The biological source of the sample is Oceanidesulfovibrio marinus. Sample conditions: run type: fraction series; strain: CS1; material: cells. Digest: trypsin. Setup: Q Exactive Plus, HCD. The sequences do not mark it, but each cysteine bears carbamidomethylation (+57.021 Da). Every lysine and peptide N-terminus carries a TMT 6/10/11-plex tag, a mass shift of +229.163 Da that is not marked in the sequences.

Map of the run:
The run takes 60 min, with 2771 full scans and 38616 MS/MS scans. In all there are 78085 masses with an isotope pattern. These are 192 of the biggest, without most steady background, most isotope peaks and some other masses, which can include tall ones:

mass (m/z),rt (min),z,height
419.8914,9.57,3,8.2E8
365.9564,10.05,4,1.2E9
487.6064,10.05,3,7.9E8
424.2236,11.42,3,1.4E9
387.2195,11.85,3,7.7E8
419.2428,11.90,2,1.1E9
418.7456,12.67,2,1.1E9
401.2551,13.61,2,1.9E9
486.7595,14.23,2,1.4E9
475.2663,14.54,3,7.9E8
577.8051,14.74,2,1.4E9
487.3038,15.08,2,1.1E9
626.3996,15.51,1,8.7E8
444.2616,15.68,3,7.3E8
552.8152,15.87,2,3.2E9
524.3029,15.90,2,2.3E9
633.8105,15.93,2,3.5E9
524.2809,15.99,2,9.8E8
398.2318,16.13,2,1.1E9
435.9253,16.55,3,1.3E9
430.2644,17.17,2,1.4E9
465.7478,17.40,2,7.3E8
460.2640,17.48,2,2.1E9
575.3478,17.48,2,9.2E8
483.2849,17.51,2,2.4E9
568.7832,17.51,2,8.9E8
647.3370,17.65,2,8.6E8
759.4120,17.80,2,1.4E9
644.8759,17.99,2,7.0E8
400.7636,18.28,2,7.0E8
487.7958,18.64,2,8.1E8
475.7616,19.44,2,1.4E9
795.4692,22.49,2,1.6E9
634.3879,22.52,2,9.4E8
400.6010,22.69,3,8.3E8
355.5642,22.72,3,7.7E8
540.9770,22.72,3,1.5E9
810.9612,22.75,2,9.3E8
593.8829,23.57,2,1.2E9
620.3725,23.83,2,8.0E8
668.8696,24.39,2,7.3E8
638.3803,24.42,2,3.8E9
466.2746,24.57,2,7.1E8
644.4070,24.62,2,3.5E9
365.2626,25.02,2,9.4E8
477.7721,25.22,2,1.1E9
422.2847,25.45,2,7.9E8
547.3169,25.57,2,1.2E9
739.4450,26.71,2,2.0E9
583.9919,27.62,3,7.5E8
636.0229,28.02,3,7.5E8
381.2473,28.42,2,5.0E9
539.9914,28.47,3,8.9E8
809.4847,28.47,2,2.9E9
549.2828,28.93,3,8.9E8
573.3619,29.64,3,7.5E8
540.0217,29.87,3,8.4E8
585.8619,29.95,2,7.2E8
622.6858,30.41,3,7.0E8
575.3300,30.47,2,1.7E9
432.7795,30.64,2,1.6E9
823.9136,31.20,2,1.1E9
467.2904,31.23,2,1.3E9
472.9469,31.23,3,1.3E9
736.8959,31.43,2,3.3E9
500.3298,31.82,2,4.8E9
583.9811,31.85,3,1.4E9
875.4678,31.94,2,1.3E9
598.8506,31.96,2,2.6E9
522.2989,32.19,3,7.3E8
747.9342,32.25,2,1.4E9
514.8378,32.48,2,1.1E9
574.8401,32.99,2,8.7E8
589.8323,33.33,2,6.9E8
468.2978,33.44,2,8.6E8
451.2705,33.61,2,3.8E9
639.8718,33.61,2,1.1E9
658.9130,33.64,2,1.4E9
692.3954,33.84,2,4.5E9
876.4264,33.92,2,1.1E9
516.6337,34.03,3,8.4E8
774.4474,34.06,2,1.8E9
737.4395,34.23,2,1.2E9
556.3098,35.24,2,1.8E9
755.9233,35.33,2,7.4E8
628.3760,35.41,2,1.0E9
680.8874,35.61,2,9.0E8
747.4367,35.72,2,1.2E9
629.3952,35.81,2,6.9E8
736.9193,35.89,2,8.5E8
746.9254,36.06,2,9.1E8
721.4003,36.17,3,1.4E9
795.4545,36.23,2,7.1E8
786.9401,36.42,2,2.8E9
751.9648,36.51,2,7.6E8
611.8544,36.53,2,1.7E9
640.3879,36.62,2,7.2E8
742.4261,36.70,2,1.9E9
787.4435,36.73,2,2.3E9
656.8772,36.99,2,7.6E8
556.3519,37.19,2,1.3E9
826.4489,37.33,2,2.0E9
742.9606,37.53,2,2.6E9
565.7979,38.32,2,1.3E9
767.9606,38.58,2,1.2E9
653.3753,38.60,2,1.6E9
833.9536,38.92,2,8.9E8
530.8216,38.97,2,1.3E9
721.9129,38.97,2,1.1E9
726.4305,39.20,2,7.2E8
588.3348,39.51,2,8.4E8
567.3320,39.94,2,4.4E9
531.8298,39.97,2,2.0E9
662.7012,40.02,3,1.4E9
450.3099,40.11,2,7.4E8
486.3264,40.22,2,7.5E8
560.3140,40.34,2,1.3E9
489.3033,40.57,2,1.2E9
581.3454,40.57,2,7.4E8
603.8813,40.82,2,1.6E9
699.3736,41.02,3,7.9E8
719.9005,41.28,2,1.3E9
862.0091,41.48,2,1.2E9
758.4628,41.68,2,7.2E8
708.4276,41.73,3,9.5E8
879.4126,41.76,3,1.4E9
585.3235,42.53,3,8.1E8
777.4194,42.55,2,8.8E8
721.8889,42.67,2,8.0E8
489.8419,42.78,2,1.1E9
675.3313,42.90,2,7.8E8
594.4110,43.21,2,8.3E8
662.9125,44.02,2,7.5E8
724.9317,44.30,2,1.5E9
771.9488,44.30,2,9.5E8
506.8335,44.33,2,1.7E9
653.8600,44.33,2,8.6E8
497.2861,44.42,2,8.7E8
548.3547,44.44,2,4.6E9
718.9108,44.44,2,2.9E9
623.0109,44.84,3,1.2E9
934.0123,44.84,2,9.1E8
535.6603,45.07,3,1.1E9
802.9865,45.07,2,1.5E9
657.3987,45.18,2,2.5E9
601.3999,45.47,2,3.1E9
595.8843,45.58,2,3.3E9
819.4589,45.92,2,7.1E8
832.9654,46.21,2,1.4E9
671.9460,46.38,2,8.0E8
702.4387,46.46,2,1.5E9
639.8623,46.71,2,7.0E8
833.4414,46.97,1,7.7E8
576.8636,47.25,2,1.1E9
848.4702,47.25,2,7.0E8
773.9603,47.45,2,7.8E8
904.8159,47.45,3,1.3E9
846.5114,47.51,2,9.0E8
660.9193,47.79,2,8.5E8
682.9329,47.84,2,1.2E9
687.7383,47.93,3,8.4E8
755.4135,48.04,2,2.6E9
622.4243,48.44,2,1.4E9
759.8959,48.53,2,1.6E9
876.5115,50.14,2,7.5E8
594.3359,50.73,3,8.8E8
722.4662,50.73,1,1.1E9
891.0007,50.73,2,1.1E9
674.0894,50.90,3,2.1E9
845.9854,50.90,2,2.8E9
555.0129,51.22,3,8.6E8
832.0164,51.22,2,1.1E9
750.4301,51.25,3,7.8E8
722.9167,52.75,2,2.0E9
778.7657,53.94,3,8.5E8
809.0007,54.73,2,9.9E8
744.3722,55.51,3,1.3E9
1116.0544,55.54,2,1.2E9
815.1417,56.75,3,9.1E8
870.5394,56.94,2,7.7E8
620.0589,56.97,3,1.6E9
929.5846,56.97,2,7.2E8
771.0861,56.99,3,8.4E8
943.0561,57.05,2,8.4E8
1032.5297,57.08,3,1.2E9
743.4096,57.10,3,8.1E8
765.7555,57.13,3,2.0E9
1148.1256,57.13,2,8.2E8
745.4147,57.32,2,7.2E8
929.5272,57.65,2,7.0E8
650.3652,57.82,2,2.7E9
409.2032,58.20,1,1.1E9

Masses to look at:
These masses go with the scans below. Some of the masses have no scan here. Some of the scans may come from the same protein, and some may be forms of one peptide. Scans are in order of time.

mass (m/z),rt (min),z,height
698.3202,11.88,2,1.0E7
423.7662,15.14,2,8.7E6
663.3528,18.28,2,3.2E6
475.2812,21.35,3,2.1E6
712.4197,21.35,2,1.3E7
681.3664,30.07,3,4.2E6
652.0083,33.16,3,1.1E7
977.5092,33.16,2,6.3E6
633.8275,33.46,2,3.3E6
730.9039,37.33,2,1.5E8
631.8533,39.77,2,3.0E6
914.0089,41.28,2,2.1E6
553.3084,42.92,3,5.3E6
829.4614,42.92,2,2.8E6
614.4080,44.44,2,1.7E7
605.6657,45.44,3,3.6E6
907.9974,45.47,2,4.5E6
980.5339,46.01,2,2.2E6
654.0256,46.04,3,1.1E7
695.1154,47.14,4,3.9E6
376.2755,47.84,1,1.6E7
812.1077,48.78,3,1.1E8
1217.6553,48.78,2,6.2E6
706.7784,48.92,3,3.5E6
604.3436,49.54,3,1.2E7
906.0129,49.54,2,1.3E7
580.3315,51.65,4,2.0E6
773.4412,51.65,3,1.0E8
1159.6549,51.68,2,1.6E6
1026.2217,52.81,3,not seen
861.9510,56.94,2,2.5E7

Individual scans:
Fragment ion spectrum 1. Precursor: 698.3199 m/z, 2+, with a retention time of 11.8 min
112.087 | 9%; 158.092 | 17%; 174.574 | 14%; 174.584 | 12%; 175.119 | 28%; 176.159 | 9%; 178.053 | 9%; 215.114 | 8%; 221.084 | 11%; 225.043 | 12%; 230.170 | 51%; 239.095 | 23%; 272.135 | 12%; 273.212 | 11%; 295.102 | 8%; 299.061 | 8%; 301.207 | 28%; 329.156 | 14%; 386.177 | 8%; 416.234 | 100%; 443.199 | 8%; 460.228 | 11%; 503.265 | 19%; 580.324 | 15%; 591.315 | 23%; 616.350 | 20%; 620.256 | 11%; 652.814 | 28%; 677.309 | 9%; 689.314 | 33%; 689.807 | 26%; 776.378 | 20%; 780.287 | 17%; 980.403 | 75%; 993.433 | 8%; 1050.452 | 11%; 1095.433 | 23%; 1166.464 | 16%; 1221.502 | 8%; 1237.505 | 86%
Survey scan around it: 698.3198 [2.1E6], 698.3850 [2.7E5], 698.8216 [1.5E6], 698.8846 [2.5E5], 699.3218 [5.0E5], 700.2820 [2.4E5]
Peak annotations: 175.119 = y1, 460.228 = y6, 620.256 = y7, 780.287 = y8, 980.403 = y10, 1095.433 = y11, 301.207 = b1, 416.234 = b2, 503.265 = b3, 616.350 = b4, 776.378 = b5, 993.433 = b7, 1050.452 = b8, 158.092 = y1-NH3, 215.114 = y2-NH3, 272.135 = y3-NH3, 329.156 = y4-NH3, 386.177 = y5-NH3, 443.199 = y6-NH3, 273.212 = a1, 689.314 = parent-H2O++, 689.807 = parent-NH3++, 112.087 = imm. R-NH3, 230.170 = cleaved tag
Possible identities:
1. ADSLCCGGGGGR (prob. 0.99)
Protein: (Fe-S)-binding protein (E8L03_01010, A0ABX6NBX8)

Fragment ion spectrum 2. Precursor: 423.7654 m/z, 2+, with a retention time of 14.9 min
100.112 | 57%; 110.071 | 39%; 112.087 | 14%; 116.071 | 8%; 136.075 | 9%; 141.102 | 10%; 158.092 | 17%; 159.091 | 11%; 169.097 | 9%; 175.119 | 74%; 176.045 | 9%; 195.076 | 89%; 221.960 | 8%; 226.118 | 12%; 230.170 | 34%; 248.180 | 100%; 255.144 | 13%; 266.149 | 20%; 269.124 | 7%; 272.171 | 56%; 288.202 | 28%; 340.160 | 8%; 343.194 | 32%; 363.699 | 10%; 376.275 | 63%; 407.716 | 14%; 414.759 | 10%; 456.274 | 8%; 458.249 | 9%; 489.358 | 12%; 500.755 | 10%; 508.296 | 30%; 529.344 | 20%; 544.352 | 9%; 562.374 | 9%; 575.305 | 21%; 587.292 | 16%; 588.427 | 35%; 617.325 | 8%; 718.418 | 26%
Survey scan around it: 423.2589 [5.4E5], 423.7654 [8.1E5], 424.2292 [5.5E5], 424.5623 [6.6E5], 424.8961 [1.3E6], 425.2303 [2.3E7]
Peak annotations: none made
Possible identities: no peptide assigned

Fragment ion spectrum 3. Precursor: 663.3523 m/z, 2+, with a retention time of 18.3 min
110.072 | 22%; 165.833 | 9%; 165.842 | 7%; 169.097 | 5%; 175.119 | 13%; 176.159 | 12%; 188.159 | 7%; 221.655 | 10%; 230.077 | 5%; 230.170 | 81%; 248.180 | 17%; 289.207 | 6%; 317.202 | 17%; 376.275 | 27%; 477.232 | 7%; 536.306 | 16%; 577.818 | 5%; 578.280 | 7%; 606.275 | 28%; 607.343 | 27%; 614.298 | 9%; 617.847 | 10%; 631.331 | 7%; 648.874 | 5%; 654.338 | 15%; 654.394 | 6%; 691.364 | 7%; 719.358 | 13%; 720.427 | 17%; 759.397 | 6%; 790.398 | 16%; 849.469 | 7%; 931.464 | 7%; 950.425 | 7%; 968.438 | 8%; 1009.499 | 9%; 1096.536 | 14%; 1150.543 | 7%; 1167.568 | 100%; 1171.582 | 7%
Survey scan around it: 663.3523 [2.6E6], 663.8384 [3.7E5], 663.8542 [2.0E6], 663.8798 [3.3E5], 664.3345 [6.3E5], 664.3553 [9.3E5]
Peak annotations: 376.275 = y1, 536.306 = y2, 607.343 = y3, 720.427 = y4, 849.469 = y5, 1009.499 = y6, 317.202 = b1, 477.232 = b2, 606.275 = b3, 719.358 = b4, 790.398 = b5, 950.425 = b6, 289.207 = a1, 578.280 = a3, 691.364 = a4, 654.338 = parent-H2O++, 230.170 = cleaved tag
Possible identities:
1. SCEIACK (prob. 0.99)
Protein: (Fe-S)-binding protein (E8L03_01010, A0ABX6NBX8)

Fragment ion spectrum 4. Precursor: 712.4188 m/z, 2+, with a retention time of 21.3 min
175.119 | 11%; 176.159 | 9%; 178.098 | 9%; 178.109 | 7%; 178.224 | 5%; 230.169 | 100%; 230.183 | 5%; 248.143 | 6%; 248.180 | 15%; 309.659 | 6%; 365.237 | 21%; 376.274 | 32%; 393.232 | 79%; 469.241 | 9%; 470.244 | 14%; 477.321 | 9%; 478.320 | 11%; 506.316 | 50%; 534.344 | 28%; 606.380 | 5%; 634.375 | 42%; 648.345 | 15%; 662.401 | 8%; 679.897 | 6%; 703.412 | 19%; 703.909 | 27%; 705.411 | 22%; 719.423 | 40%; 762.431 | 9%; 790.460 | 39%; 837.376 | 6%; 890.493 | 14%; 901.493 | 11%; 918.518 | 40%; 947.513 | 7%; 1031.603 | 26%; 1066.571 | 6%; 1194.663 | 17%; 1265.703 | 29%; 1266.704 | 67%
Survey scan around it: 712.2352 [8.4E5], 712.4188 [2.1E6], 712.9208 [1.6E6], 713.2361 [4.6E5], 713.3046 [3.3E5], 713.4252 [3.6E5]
Peak annotations: 376.274 = y1, 477.321 = y2, 534.344 = y3, 662.401 = y4, 719.423 = y5, 790.460 = y6, 918.518 = y7, 1031.603 = y8, 393.232 = b1, 506.316 = b2, 634.375 = b3, 705.411 = b4, 762.431 = b5, 890.493 = b6, 947.513 = b7, 901.493 = y7-NH3, 365.237 = a1, 478.320 = a2, 606.380 = a3, 703.412 = parent-H2O++, 703.909 = parent-NH3++, 230.169 = cleaved tag
Possible identities:
1. YIQAGQGTK (prob. 0.99)
Protein: Helix-turn-helix transcriptional regulator (E8L03_05965, A0ABX6NEA5)

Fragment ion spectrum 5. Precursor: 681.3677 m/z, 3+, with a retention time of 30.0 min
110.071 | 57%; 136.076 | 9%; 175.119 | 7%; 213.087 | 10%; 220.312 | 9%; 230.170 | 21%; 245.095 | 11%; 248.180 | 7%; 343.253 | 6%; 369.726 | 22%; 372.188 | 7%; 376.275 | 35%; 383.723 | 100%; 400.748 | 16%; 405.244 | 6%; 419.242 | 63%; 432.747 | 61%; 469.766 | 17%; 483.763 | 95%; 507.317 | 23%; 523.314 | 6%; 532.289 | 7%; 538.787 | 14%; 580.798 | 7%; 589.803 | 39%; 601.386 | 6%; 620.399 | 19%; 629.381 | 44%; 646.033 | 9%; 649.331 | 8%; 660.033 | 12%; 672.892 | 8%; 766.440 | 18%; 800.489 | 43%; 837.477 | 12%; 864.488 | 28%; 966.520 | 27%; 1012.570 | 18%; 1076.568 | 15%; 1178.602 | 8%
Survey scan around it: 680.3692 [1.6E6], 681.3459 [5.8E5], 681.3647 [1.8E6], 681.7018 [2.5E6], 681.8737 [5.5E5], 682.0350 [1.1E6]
Peak annotations: 376.275 = y1, 507.317 = y2, 620.399 = y3, 864.488 = y5, 432.747 = y5++, 1076.568 = y7, 538.787 = y7++, 343.253 = b1, 629.381 = b5, 766.440 = b6, 383.723 = b6++, 837.477 = b7, 419.242 = b7++, 966.520 = b8, 483.763 = b8++, 532.289 = b9++, 1178.602 = b10, 589.803 = b10++, 800.489 = y5-CH4SO, 400.748 = y5-CH4SO++, 1012.570 = y7-CH4SO, 580.798 = b10-H2O++, 601.386 = a5, 660.033 = parent-CH4SO+++, 213.087 = internal PD, 245.095 = internal PM(ox), 110.071 = imm. H, 230.170 = cleaved tag
Possible identities:
1. ITGGAHAEPDPM(ox)LMK (prob. 0.99)
Protein: Helix-turn-helix transcriptional regulator (E8L03_05965, A0ABX6NEA5)

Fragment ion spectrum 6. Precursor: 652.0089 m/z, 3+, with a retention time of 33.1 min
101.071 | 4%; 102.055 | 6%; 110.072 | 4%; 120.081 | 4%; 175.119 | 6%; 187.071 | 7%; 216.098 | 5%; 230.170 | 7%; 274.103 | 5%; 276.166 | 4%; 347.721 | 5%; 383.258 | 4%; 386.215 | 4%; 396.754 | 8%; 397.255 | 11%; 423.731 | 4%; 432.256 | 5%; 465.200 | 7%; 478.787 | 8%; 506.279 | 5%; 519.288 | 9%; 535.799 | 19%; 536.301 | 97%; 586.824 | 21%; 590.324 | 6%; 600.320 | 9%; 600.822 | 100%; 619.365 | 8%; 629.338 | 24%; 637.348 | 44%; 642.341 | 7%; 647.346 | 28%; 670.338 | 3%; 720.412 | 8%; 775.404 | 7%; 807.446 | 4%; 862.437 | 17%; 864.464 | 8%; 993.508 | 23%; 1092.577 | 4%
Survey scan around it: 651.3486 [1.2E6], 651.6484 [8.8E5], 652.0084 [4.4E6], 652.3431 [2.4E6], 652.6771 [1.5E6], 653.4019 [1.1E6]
Peak annotations: 175.119 = y1, 276.166 = y2, 432.256 = y4, 519.288 = y5, 590.324 = y6, 647.346 = y7, 775.404 = y8, 862.437 = y9, 506.279 = b2, 619.365 = b3, 720.412 = b4, 807.446 = b5, 864.464 = b6, 993.508 = b7, 1092.577 = b8, 629.338 = y7-H2O, 216.098 = internal GAS, 274.103 = internal SGE, 101.071 = imm. Q, 102.055 = imm. E, 120.081 = imm. F, 230.170 = cleaved tag
Possible identities:
1. FEITSGEVSQGASGVTR (prob. 0.99)
Protein: (Fe-S)-binding protein (E8L03_01010, A0ABX6NBX8)

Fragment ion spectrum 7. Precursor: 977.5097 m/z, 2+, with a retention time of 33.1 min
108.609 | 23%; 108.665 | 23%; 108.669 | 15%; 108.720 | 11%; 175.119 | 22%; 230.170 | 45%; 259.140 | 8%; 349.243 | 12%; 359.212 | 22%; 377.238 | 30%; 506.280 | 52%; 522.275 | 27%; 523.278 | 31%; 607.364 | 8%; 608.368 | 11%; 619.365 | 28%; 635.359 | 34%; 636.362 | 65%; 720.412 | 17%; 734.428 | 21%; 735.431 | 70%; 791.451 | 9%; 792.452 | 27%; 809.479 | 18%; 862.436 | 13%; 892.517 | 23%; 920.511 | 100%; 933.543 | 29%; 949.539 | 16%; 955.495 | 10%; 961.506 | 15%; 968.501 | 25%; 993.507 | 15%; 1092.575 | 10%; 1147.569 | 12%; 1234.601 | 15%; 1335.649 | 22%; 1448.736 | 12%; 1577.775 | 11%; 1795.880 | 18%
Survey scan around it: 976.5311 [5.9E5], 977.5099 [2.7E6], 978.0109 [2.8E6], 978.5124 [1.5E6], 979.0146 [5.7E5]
Same neutral mass as scan 6, at another charge and at about the same time. The peaks in common include that scan's b2, b3, b4, b7, b8, y1 and y9.
Peak annotations: 175.119 = y1, 862.436 = y9, 961.506 = y10, 1147.569 = y12, 1234.601 = y13, 1335.649 = y14, 1448.736 = y15, 1577.775 = y16, 377.238 = b1, 506.280 = b2, 619.365 = b3, 720.412 = b4, 993.507 = b7, 1092.575 = b8, 259.140 = y2-NH3, 349.243 = a1, 968.501 = parent-H2O++, 230.170 = cleaved tag
Possible identities:
1. FEITSGEVSQGASGVTR (prob. 0.99)
Protein: (Fe-S)-binding protein (E8L03_01010, A0ABX6NBX8)

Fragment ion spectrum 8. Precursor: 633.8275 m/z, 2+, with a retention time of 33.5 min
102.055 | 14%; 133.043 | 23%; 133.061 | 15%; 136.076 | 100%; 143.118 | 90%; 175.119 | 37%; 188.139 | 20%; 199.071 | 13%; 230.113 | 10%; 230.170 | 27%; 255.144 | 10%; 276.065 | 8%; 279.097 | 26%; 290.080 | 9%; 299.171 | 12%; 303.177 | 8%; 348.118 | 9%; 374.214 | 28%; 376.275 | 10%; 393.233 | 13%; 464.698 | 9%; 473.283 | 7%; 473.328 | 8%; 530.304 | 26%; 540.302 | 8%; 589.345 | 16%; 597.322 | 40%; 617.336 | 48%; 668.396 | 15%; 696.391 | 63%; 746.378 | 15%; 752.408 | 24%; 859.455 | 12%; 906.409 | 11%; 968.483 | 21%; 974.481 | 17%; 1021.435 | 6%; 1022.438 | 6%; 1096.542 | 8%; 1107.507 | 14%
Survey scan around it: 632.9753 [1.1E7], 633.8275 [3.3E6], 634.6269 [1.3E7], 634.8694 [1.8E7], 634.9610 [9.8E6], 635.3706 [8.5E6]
Peak annotations: none made
Possible identities: not identified

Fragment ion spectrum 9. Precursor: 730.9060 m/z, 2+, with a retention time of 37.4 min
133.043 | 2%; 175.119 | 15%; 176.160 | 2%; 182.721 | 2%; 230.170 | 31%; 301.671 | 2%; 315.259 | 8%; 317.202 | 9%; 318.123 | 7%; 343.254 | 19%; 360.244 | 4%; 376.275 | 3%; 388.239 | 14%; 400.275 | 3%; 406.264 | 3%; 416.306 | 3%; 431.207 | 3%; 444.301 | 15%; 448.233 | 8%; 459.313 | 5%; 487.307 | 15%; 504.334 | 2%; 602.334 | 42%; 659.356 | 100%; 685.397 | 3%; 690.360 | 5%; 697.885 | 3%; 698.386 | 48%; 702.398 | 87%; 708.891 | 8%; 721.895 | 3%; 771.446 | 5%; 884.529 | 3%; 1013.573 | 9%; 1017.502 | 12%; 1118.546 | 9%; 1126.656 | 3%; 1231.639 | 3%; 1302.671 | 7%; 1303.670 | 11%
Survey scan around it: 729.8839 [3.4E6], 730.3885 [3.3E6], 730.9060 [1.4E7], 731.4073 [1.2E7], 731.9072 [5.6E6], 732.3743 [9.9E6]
Peak annotations: 175.119 = y1, 448.233 = y3, 690.360 = y5, 1017.502 = y8, 1118.546 = y9, 343.254 = b1, 444.301 = b2, 771.446 = b5, 884.529 = b6, 1013.573 = b7, 1126.656 = b8, 318.123 = y2-NH3, 431.207 = y3-NH3, 315.259 = a1, 416.306 = a2, 721.895 = parent-H2O++, 133.043 = imm. C(cam), 230.170 = cleaved tag
Possible identities:
1. LTPTELEICR (prob. 0.99)
Protein: Helix-turn-helix transcriptional regulator (E8L03_05965, A0ABX6NEA5)

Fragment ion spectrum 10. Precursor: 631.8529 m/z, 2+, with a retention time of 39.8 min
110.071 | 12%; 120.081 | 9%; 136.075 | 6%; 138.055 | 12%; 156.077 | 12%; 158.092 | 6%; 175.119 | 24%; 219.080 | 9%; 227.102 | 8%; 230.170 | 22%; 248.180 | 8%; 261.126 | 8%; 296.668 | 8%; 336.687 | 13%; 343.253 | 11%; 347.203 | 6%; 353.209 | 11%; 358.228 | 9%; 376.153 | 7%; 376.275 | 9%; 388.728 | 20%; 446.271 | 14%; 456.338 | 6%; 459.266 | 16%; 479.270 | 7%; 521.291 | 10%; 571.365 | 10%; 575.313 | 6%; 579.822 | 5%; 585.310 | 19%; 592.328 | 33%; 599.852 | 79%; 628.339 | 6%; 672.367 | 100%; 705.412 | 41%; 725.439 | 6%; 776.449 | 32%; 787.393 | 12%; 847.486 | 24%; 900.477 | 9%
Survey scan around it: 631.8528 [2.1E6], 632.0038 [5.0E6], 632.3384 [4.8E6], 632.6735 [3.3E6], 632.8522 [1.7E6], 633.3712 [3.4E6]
Peak annotations: 175.119 = y1, 343.253 = b1, 456.338 = b2, 571.365 = b3, 158.092 = y1-NH3, 628.339 = y6-CH4SO, 599.852 = parent-CH4SO++, 230.170 = cleaved tag
Possible identities:
1. LLDAIEM(ox)GR (prob. 0.90)
Protein: (Fe-S)-binding protein (E8L03_01010, A0ABX6NBX8)
Further peaks fit a co-eluting peptide: QYALAAM(ox)LDPEVTAR (3+, m/z 632.00): 347.203 = y3, 446.271 = y4, 521.291 = b2, 575.313 = y5, 592.328 = b3, 672.367 = y6, 705.412 = b4, 776.449 = b5, 787.393 = y7, 847.486 = b6, 900.477 = y8

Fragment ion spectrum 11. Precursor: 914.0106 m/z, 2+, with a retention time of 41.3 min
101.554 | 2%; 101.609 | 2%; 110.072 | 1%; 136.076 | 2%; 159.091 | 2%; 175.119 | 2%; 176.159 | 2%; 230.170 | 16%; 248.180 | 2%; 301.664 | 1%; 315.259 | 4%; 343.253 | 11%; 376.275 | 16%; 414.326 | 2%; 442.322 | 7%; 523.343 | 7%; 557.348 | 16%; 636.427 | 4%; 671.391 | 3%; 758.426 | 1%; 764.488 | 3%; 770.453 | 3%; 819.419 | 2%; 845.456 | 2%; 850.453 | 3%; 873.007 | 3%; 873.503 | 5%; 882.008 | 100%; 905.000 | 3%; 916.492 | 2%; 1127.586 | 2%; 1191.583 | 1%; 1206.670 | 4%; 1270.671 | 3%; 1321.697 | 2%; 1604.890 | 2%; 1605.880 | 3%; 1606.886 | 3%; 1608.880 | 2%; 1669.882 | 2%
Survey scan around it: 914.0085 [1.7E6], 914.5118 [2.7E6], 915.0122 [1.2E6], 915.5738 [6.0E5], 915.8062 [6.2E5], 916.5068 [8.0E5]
Peak annotations: 376.275 = y1, 523.343 = y2, 636.427 = y3, 764.488 = y5, 1270.671 = y10, 343.253 = b1, 442.322 = b2, 557.348 = b3, 671.391 = b4, 758.426 = b5, 845.456 = b6, 916.492 = b7, 1191.583 = b10, 1206.670 = y10-CH4SO, 1321.697 = y11-CH4SO, 1127.586 = b10-CH4SO, 315.259 = a1, 414.326 = a2, 882.008 = parent-CH4SO++, 905.000 = parent-H2O++, 230.170 = cleaved tag
Possible identities:
1. LVDNSSAM(ox)GALFK (prob. 0.99)
Protein: Taurine--pyruvate aminotransferase (DQK91_07535, A0A6P1ZJ40)

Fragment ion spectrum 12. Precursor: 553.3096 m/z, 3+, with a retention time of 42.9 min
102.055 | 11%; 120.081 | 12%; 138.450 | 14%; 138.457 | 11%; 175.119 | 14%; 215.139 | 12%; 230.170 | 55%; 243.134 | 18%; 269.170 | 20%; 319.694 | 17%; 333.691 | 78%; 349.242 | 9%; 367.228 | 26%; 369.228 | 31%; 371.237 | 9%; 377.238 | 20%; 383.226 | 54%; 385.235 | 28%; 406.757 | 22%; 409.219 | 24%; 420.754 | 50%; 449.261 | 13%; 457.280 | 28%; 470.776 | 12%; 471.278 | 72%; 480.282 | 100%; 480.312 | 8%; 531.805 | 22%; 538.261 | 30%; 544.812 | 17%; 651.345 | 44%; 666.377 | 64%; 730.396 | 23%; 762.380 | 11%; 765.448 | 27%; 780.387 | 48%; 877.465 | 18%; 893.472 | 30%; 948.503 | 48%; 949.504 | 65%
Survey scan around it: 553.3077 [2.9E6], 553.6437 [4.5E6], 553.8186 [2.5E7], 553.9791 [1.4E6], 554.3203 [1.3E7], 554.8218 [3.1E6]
Peak annotations: 175.119 = y1, 409.219 = y3, 538.261 = y4, 651.345 = y5, 780.387 = y6, 893.472 = y7, 367.228 = b1, 480.312 = b2, 269.170 = b3++, 666.377 = b4, 333.691 = b4++, 765.448 = b5, 383.226 = b5++, 762.380 = y6-H2O, 215.139 = internal LE-CO, 243.134 = internal LE, 102.055 = imm. E, 120.081 = imm. F, 230.170 = cleaved tag
Possible identities:
1. HLGEVLELEFSR (prob. 0.99)
Protein: Transcriptional repressor (DQK91_16980, A0A6P1ZEC3)

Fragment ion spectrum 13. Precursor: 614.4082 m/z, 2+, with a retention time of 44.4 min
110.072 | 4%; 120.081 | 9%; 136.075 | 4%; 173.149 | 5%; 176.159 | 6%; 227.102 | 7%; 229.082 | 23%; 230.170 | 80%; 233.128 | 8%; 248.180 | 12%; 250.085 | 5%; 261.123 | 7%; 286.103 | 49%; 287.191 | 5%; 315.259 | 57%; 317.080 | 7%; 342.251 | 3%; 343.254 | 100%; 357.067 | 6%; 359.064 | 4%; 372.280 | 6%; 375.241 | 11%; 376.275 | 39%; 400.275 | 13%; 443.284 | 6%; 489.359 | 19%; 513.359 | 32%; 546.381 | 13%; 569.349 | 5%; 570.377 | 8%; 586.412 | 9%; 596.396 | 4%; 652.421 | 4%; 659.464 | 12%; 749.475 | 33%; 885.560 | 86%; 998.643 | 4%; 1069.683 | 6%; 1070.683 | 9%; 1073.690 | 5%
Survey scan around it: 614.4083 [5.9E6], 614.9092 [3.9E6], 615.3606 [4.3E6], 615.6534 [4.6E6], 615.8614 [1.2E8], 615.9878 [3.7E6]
Peak annotations: 376.275 = y1, 489.359 = y2, 546.381 = y3, 659.464 = y4, 885.560 = y6, 443.284 = y6++, 343.254 = b1, 569.349 = b3, 315.259 = a1, 227.102 = internal PE, 230.170 = cleaved tag
Possible identities:
1. IPELGLK (prob. 0.75)
Protein: L-lactate permease (DQK91_10485, A0A6P1ZGV4), if the peptide is right

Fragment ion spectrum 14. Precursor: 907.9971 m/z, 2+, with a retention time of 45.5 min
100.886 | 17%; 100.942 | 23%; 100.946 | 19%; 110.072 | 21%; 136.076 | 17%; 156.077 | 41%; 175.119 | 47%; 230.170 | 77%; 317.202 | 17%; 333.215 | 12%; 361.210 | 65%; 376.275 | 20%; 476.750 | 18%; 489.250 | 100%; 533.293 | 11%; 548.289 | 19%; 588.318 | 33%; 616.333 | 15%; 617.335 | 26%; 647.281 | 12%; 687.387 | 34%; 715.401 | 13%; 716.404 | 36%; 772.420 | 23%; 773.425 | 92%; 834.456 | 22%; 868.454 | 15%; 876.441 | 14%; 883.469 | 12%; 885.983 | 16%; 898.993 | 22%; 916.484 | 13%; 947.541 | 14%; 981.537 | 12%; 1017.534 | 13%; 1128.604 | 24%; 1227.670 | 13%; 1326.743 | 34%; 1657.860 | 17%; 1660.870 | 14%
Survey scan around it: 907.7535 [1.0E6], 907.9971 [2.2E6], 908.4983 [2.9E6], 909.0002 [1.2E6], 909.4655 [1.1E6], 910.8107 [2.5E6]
Peak annotations: 175.119 = y1, 868.454 = y8, 981.537 = y9, 1128.604 = y10, 1227.670 = y11, 1326.743 = y12, 317.202 = b1, 489.250 = b3, 588.318 = b4, 687.387 = b5, 834.456 = b6, 947.541 = b7, 898.993 = parent-H2O++, 136.076 = imm. Y, 230.170 = cleaved tag
Possible identities:
1. SGDVVFLSGTIYTAR (prob. 0.99)
Protein: Fe-S-containing hydro-lyase (DQK91_19505, A0A6P1ZCN0)

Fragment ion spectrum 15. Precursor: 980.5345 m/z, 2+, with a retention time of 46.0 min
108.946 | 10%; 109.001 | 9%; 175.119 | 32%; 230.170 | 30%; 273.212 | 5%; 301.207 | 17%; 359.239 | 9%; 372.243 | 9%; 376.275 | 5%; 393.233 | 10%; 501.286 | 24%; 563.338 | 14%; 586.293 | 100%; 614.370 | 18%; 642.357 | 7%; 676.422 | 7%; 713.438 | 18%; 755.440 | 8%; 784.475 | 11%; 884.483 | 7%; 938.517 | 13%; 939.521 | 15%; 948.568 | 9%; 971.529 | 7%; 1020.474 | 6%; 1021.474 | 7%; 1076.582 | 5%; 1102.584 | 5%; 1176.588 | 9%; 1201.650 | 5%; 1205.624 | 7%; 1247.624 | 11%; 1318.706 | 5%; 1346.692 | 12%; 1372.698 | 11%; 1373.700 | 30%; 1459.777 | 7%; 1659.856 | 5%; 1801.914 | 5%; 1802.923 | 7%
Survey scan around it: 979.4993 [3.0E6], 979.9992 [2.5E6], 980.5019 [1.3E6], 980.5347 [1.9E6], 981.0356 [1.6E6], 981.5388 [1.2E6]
Peak annotations: 175.119 = y1, 359.239 = y3, 642.357 = y6, 755.440 = y7, 884.483 = y8, 1176.588 = y10, 1247.624 = y11, 1346.692 = y12, 1459.777 = y13, 1659.856 = y15, 301.207 = b1, 372.243 = b2, 501.286 = b3, 614.370 = b4, 713.438 = b5, 784.475 = b6, 1076.582 = b8, 1205.624 = b9, 1318.706 = b10, 273.212 = a1, 971.529 = parent-H2O++, 230.170 = cleaved tag
Possible identities:
1. AAEIVAYEELGPEAIR (prob. 0.99)
Protein: Fe-S-containing hydro-lyase (DQK91_19505, A0A6P1ZCN0)

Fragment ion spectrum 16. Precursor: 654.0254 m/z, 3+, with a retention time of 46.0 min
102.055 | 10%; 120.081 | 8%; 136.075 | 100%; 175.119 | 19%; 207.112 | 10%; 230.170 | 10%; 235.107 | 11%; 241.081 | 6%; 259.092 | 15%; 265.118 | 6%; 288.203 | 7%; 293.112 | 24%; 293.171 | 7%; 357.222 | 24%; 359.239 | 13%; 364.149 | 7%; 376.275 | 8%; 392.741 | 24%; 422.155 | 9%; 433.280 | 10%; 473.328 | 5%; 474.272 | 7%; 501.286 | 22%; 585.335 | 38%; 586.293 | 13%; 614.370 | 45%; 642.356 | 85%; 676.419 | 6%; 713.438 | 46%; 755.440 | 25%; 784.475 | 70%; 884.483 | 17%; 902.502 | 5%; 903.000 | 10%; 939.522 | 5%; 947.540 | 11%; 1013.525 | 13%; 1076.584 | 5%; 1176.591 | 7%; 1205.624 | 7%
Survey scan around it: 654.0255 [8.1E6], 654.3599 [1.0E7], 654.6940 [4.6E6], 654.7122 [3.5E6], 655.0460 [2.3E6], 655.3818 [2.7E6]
Same neutral mass as scan 15, in a different charge state and at about the same time. Recurring here: that scan's b8, b9, y1, y3, y6, y7, y8 and y10.
Peak annotations: 175.119 = y1, 288.203 = y2, 359.239 = y3, 585.335 = y5, 293.171 = y5++, 642.356 = y6, 755.440 = y7, 884.483 = y8, 1013.525 = y9, 1176.591 = y10, 501.286 = b3, 614.370 = b4, 713.438 = b5, 784.475 = b6, 947.540 = b7, 1076.584 = b8, 1205.624 = b9, 207.112 = internal AY-CO, 235.107 = internal AY, 241.081 = internal EE-H2O, 259.092 = internal EE, 265.118 = internal YE-CO, 293.112 = internal YE, 364.149 = internal AYE, 422.155 = internal YEE, 102.055 = imm. E, 136.075 = imm. Y, 230.170 = cleaved tag
Possible identities:
1. AAEIVAYEELGPEAIR (prob. 0.99)
Protein: Fe-S-containing hydro-lyase (DQK91_19505, A0A6P1ZCN0)

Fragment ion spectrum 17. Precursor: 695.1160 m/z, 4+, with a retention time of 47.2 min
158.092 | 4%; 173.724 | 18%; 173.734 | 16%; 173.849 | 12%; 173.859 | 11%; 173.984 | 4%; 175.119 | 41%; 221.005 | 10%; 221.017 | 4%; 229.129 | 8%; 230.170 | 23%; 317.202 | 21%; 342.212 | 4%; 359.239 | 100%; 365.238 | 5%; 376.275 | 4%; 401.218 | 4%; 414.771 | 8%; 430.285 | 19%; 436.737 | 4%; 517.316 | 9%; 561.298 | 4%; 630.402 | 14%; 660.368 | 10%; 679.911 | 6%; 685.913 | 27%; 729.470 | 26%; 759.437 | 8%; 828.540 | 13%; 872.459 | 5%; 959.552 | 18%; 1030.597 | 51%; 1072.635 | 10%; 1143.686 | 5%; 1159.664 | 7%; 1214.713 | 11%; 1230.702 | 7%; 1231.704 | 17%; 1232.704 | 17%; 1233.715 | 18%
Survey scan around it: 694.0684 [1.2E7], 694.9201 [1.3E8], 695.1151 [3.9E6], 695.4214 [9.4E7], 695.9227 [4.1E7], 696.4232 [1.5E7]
Peak annotations: 376.275 = y1, 872.459 = b8, 430.285 = y2-NH3, 230.170 = cleaved tag
Possible identities:
1. GSGIADAALNPNNYPSMPLAM(ox)AK (prob. 0.40)
2. GSGIADAALNPNNYPSM(ox)PLAMAK (prob. 0.15)
3. SISNSHLSWSTDSTANKQLSR (prob. 0.10)
Protein: L-lactate permease (DQK91_10485, A0A6P1ZGV4), if the peptide is right

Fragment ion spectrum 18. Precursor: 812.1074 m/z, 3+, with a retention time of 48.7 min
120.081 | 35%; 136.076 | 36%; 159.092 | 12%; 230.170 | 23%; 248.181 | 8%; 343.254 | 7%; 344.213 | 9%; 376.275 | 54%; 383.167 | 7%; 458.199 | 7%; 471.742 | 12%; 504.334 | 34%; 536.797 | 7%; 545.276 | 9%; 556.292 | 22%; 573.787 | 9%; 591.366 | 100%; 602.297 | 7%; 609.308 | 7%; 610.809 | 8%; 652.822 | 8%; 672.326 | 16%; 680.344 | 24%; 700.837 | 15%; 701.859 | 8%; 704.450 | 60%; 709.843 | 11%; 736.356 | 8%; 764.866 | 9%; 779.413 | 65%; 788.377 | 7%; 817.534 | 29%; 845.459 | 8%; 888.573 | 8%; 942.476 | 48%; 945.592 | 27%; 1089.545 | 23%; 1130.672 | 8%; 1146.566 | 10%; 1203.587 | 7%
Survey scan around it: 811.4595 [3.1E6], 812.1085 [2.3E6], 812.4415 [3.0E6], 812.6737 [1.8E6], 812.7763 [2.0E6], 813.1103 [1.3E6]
Peak annotations: 376.275 = y1, 504.334 = y2, 591.366 = y3, 704.450 = y4, 817.534 = y5, 888.573 = y6, 945.592 = y7, 1130.672 = y10, 609.308 = b3, 680.344 = b4, 779.413 = b5, 942.476 = b6, 1089.545 = b7, 1146.566 = b8, 1203.587 = b9, 344.213 = y4-NH3++, 120.081 = imm. F, 136.076 = imm. Y, 230.170 = cleaved tag
Possible identities:
1. DYTAVYFGGTGGAGALLSQK (prob. 0.99)
Protein: Fe-S-containing hydro-lyase (DQK91_19505, A0A6P1ZCN0)

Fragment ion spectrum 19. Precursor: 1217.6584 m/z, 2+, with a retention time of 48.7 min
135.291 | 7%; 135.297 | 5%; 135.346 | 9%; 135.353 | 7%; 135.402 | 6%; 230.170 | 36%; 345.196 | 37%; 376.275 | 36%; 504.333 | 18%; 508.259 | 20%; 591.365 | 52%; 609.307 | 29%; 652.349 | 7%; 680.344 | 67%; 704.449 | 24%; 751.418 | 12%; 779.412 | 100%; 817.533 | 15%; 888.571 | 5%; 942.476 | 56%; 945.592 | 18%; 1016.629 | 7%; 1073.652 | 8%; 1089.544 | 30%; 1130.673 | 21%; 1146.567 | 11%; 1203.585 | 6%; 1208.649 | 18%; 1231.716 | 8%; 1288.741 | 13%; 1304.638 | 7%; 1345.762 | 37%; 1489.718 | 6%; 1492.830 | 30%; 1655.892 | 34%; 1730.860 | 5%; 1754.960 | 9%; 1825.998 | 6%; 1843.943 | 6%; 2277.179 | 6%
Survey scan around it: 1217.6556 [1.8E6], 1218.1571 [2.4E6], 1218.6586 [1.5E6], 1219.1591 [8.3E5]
The same neutral mass as scan 18, at another charge and at about the same time. Recurring here: scan 18's y1, y2, y3, y4, y5, y6, y7 and y10.
Peak annotations: 376.275 = y1, 504.333 = y2, 591.365 = y3, 704.449 = y4, 817.533 = y5, 888.571 = y6, 945.592 = y7, 1016.629 = y8, 1073.652 = y9, 1130.673 = y10, 1231.716 = y11, 1288.741 = y12, 1345.762 = y13, 1492.830 = y14, 1655.892 = y15, 1754.960 = y16, 1825.998 = y17, 345.196 = b1, 508.259 = b2, 609.307 = b3, 680.344 = b4, 779.412 = b5, 942.476 = b6, 1089.544 = b7, 1146.567 = b8, 1203.585 = b9, 1304.638 = b10, 1489.718 = b13, 1730.860 = b16, 1843.943 = b17, 652.349 = a4, 751.418 = a5, 1208.649 = parent-H2O++, 230.170 = cleaved tag
Possible identities:
1. DYTAVYFGGTGGAGALLSQK (prob. 0.99)
Protein: Fe-S-containing hydro-lyase (DQK91_19505, A0A6P1ZCN0)

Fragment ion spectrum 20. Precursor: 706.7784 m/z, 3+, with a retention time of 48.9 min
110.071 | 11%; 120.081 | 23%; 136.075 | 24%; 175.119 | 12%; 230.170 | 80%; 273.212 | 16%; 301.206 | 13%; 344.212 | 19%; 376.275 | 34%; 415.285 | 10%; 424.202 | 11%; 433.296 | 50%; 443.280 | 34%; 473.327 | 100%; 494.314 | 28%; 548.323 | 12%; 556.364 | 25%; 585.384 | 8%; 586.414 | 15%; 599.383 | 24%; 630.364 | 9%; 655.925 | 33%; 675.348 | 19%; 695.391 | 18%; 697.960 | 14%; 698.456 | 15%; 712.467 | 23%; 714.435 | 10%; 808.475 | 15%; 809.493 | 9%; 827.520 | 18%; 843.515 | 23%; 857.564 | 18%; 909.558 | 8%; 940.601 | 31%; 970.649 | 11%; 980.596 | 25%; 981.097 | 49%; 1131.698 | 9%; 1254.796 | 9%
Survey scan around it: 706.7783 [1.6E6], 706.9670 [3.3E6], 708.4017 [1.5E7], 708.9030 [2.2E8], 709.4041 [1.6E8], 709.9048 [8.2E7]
Peak annotations: 376.275 = y1, 433.296 = y2, 548.323 = y3, 695.391 = y4, 808.475 = y5, 1131.698 = y8, 809.493 = y10++, 909.558 = y12++, 301.206 = b1, 630.364 = b4, 494.314 = b5++, 599.383 = b7++, 655.925 = b8++, 712.467 = b9++, 843.515 = b11++, 415.285 = y2-H2O, 273.212 = a1, 473.327 = a3, 120.081 = imm. F, 230.170 = cleaved tag
Possible identities:
1. ATVEKPLLLFDGK (prob. 0.99)
Protein: Helix-turn-helix transcriptional regulator (E8L03_05965, A0ABX6NEA5)

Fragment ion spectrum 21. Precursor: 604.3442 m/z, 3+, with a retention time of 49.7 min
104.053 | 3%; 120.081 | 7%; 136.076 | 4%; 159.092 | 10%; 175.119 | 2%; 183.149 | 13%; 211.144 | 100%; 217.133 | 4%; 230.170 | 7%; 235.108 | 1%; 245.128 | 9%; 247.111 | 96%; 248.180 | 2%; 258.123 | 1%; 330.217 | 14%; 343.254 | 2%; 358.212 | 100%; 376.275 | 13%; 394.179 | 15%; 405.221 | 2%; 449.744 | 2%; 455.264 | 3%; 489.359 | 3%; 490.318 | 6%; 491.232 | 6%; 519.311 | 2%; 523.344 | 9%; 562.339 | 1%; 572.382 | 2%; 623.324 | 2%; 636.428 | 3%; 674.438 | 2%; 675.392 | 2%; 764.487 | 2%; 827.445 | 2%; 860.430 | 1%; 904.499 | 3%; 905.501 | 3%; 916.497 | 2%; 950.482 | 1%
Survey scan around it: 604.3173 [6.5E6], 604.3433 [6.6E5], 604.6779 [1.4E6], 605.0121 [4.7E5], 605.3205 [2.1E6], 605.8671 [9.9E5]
Relative to scan 11, this peptide measures about 16.00 Da lighter. Recurring here: scan 11's b1, b7, y1, y2, y3 and y5.
Peak annotations: 376.275 = y1, 523.344 = y2, 636.428 = y3, 764.487 = y5, 343.254 = b1, 916.497 = b7, 827.445 = b6-H2O, 104.053 = imm. M, 120.081 = imm. F, 230.170 = cleaved tag
Possible identities:
1. LVDNSSAMGALFK (prob. 0.90)
Protein: Taurine--pyruvate aminotransferase (DQK91_07535, A0A6P1ZJ40)

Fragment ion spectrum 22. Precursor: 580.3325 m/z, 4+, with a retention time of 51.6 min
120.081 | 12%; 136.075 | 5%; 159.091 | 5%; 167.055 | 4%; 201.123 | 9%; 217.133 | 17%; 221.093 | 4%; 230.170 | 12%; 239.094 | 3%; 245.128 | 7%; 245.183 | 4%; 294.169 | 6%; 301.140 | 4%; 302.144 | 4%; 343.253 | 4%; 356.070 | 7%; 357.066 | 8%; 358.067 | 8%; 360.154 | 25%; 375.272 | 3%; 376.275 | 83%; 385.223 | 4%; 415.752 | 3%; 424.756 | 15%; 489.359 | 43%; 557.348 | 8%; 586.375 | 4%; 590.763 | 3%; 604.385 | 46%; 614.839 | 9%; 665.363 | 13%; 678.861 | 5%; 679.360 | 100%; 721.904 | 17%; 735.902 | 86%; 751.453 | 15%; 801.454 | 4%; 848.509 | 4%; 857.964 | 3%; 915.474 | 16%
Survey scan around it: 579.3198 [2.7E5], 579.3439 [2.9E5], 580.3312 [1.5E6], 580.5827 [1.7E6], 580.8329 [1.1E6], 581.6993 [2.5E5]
Peak annotations: 376.275 = y1, 489.359 = y2, 245.183 = y2++, 604.385 = y3, 751.453 = y4, 848.509 = y5, 424.756 = y5++, 343.253 = b1, 557.348 = b3, 614.839 = b9++, 679.360 = b10++, 735.902 = b11++, 857.964 = b13++, 915.474 = b14++, 586.375 = y3-H2O, 415.752 = y5-H2O++, 217.133 = internal PF-CO, 245.128 = internal PF, 360.154 = internal PFD, 120.081 = imm. F, 230.170 = cleaved tag
Possible identities:
1. LVDTLDRGEELPFDLK (prob. 0.99)
Protein: Fe-S-containing hydro-lyase (DQK91_19505, A0A6P1ZCN0)

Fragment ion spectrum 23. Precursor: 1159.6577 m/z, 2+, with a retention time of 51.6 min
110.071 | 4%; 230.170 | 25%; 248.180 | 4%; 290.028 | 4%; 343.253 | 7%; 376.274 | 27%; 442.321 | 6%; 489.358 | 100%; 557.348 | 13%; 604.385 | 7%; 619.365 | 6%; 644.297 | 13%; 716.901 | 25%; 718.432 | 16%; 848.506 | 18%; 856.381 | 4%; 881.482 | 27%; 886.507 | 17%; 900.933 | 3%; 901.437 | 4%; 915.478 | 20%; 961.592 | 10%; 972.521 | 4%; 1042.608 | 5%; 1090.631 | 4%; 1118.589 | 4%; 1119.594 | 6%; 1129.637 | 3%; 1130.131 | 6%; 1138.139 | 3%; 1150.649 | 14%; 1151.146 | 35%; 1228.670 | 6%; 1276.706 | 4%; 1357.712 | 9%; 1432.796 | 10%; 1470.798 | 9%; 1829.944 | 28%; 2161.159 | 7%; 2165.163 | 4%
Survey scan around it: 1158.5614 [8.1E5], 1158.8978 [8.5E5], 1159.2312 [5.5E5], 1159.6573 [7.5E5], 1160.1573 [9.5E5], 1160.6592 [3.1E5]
Same neutral mass as scan 22, in a different charge state and at about the same time. Recurring here: that scan's b1, b3, b14++, y1, y2, y3 and y5.
Peak annotations: 376.274 = y1, 489.358 = y2, 604.385 = y3, 848.506 = y5, 961.592 = y6, 1090.631 = y7, 1276.706 = y9, 1432.796 = y10, 716.901 = y10++, 881.482 = y13++, 343.253 = b1, 442.321 = b2, 557.348 = b3, 886.507 = b6, 1042.608 = b7, 1228.670 = b9, 1357.712 = b10, 1470.798 = b11, 1829.944 = b14, 915.478 = b14++, 1150.649 = parent-H2O++, 1151.146 = parent-NH3++, 230.170 = cleaved tag
Possible identities:
1. LVDTLDRGEELPFDLK (prob. 0.99)
Protein: Fe-S-containing hydro-lyase (DQK91_19505, A0A6P1ZCN0)

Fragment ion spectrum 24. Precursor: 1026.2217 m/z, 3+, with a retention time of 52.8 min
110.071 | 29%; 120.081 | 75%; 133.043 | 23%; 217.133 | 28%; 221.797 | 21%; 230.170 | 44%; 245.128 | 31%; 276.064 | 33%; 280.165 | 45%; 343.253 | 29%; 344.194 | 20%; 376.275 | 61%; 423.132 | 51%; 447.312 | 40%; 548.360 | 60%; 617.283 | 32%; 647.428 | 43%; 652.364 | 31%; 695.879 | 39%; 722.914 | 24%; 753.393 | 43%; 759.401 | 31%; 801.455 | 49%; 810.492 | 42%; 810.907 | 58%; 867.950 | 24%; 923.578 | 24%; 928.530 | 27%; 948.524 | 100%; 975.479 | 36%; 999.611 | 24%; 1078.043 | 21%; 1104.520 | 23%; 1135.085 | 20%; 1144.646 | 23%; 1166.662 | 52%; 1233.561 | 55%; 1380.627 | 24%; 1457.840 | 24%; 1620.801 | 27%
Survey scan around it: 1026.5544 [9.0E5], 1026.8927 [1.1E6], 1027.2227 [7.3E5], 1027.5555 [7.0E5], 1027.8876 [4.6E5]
Peak annotations: 376.275 = y1, 447.312 = y2, 548.360 = y3, 647.428 = y4, 810.492 = y5, 923.578 = y6, 1166.662 = y9, 652.364 = y10++, 695.879 = y11++, 753.393 = y12++, 343.253 = b1, 801.455 = b5, 948.524 = b6, 1144.646 = b8, 1457.840 = b11, 217.133 = internal FP-CO, 245.128 = internal FP, 344.194 = internal FPV, 110.071 = imm. H, 120.081 = imm. F, 230.170 = cleaved tag
Possible identities:
1. LTVEEFPVTVINDSHGGELYVTAK (prob. 0.99)
Protein: Fe-S-containing hydro-lyase (DQK91_19505, A0A6P1ZCN0)

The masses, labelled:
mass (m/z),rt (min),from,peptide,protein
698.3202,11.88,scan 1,ADSLCCGGGGGR,(Fe-S)-binding protein (A0ABX6NBX8)
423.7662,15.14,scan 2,unassigned,-
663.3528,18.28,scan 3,SCEIACK,(Fe-S)-binding protein (A0ABX6NBX8)
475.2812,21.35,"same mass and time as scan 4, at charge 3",YIQAGQGTK,Helix-turn-helix transcriptional regulator (A0ABX6NEA5)
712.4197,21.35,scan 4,YIQAGQGTK,Helix-turn-helix transcriptional regulator (A0ABX6NEA5)
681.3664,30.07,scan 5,ITGGAHAEPDPM(ox)LMK,Helix-turn-helix transcriptional regulator (A0ABX6NEA5)
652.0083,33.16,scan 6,FEITSGEVSQGASGVTR,(Fe-S)-binding protein (A0ABX6NBX8)
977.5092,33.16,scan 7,FEITSGEVSQGASGVTR,(Fe-S)-binding protein (A0ABX6NBX8)
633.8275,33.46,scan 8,unassigned,-
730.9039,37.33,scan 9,LTPTELEICR,Helix-turn-helix transcriptional regulator (A0ABX6NEA5)
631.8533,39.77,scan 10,LLDAIEM(ox)GR,(Fe-S)-binding protein (A0ABX6NBX8)
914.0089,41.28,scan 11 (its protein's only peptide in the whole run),LVDNSSAM(ox)GALFK,Taurine--pyruvate aminotransferase (A0A6P1ZJ40) (rests on one peptide)
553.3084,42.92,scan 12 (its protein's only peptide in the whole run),HLGEVLELEFSR,Transcriptional repressor (A0A6P1ZEC3) (rests on one peptide)
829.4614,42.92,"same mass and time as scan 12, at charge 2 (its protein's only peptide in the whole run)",HLGEVLELEFSR,Transcriptional repressor (A0A6P1ZEC3) (rests on one peptide)
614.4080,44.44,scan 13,IPELGLK (uncertain),"L-lactate permease (A0A6P1ZGV4), if the peptide is right"
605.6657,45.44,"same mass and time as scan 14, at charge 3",SGDVVFLSGTIYTAR,Fe-S-containing hydro-lyase (A0A6P1ZCN0)
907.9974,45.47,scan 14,SGDVVFLSGTIYTAR,Fe-S-containing hydro-lyase (A0A6P1ZCN0)
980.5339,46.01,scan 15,AAEIVAYEELGPEAIR,Fe-S-containing hydro-lyase (A0A6P1ZCN0)
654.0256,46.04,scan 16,AAEIVAYEELGPEAIR,Fe-S-containing hydro-lyase (A0A6P1ZCN0)
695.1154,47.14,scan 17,GSGIADAALNPNNYPSMPLAM(ox)AK (only a guess),"L-lactate permease (A0A6P1ZGV4), if the peptide is right"
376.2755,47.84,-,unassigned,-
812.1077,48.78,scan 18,DYTAVYFGGTGGAGALLSQK,Fe-S-containing hydro-lyase (A0A6P1ZCN0)
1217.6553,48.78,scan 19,DYTAVYFGGTGGAGALLSQK,Fe-S-containing hydro-lyase (A0A6P1ZCN0)
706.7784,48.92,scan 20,ATVEKPLLLFDGK,Helix-turn-helix transcriptional regulator (A0ABX6NEA5)
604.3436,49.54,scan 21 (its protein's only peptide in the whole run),LVDNSSAMGALFK,Taurine--pyruvate aminotransferase (A0A6P1ZJ40) (rests on one peptide)
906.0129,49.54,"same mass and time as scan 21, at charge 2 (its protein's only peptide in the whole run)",LVDNSSAMGALFK,Taurine--pyruvate aminotransferase (A0A6P1ZJ40) (rests on one peptide)
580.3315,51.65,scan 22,LVDTLDRGEELPFDLK,Fe-S-containing hydro-lyase (A0A6P1ZCN0)
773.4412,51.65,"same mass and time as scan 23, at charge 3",LVDTLDRGEELPFDLK,Fe-S-containing hydro-lyase (A0A6P1ZCN0)
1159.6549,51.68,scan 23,LVDTLDRGEELPFDLK,Fe-S-containing hydro-lyase (A0A6P1ZCN0)
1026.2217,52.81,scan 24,LTVEEFPVTVINDSHGGELYVTAK,Fe-S-containing hydro-lyase (A0A6P1ZCN0)
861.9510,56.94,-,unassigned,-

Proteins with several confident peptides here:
- Scans 1, 3, 6, 7 and 10: 4 peptides of (Fe-S)-binding protein (E8L03_01010, A0ABX6NBX8). These scans cover residues 34-50, 81-87, 95-103 and 318-329 of its 394 residues.
- Scans 4, 5, 9 and 20: 4 peptides of Helix-turn-helix transcriptional regulator (E8L03_05965, A0ABX6NEA5). These scans cover residues 65-77 and 245-278 of its 338 residues.
- Scans 14, 15, 16, 18, 19, 22, 23 and 24: 5 peptides of Fe-S-containing hydro-lyase (DQK91_19505, A0A6P1ZCN0). These scans cover residues 20-34, 41-56, 116-135, 138-153 and 155-178 of its 179 residues.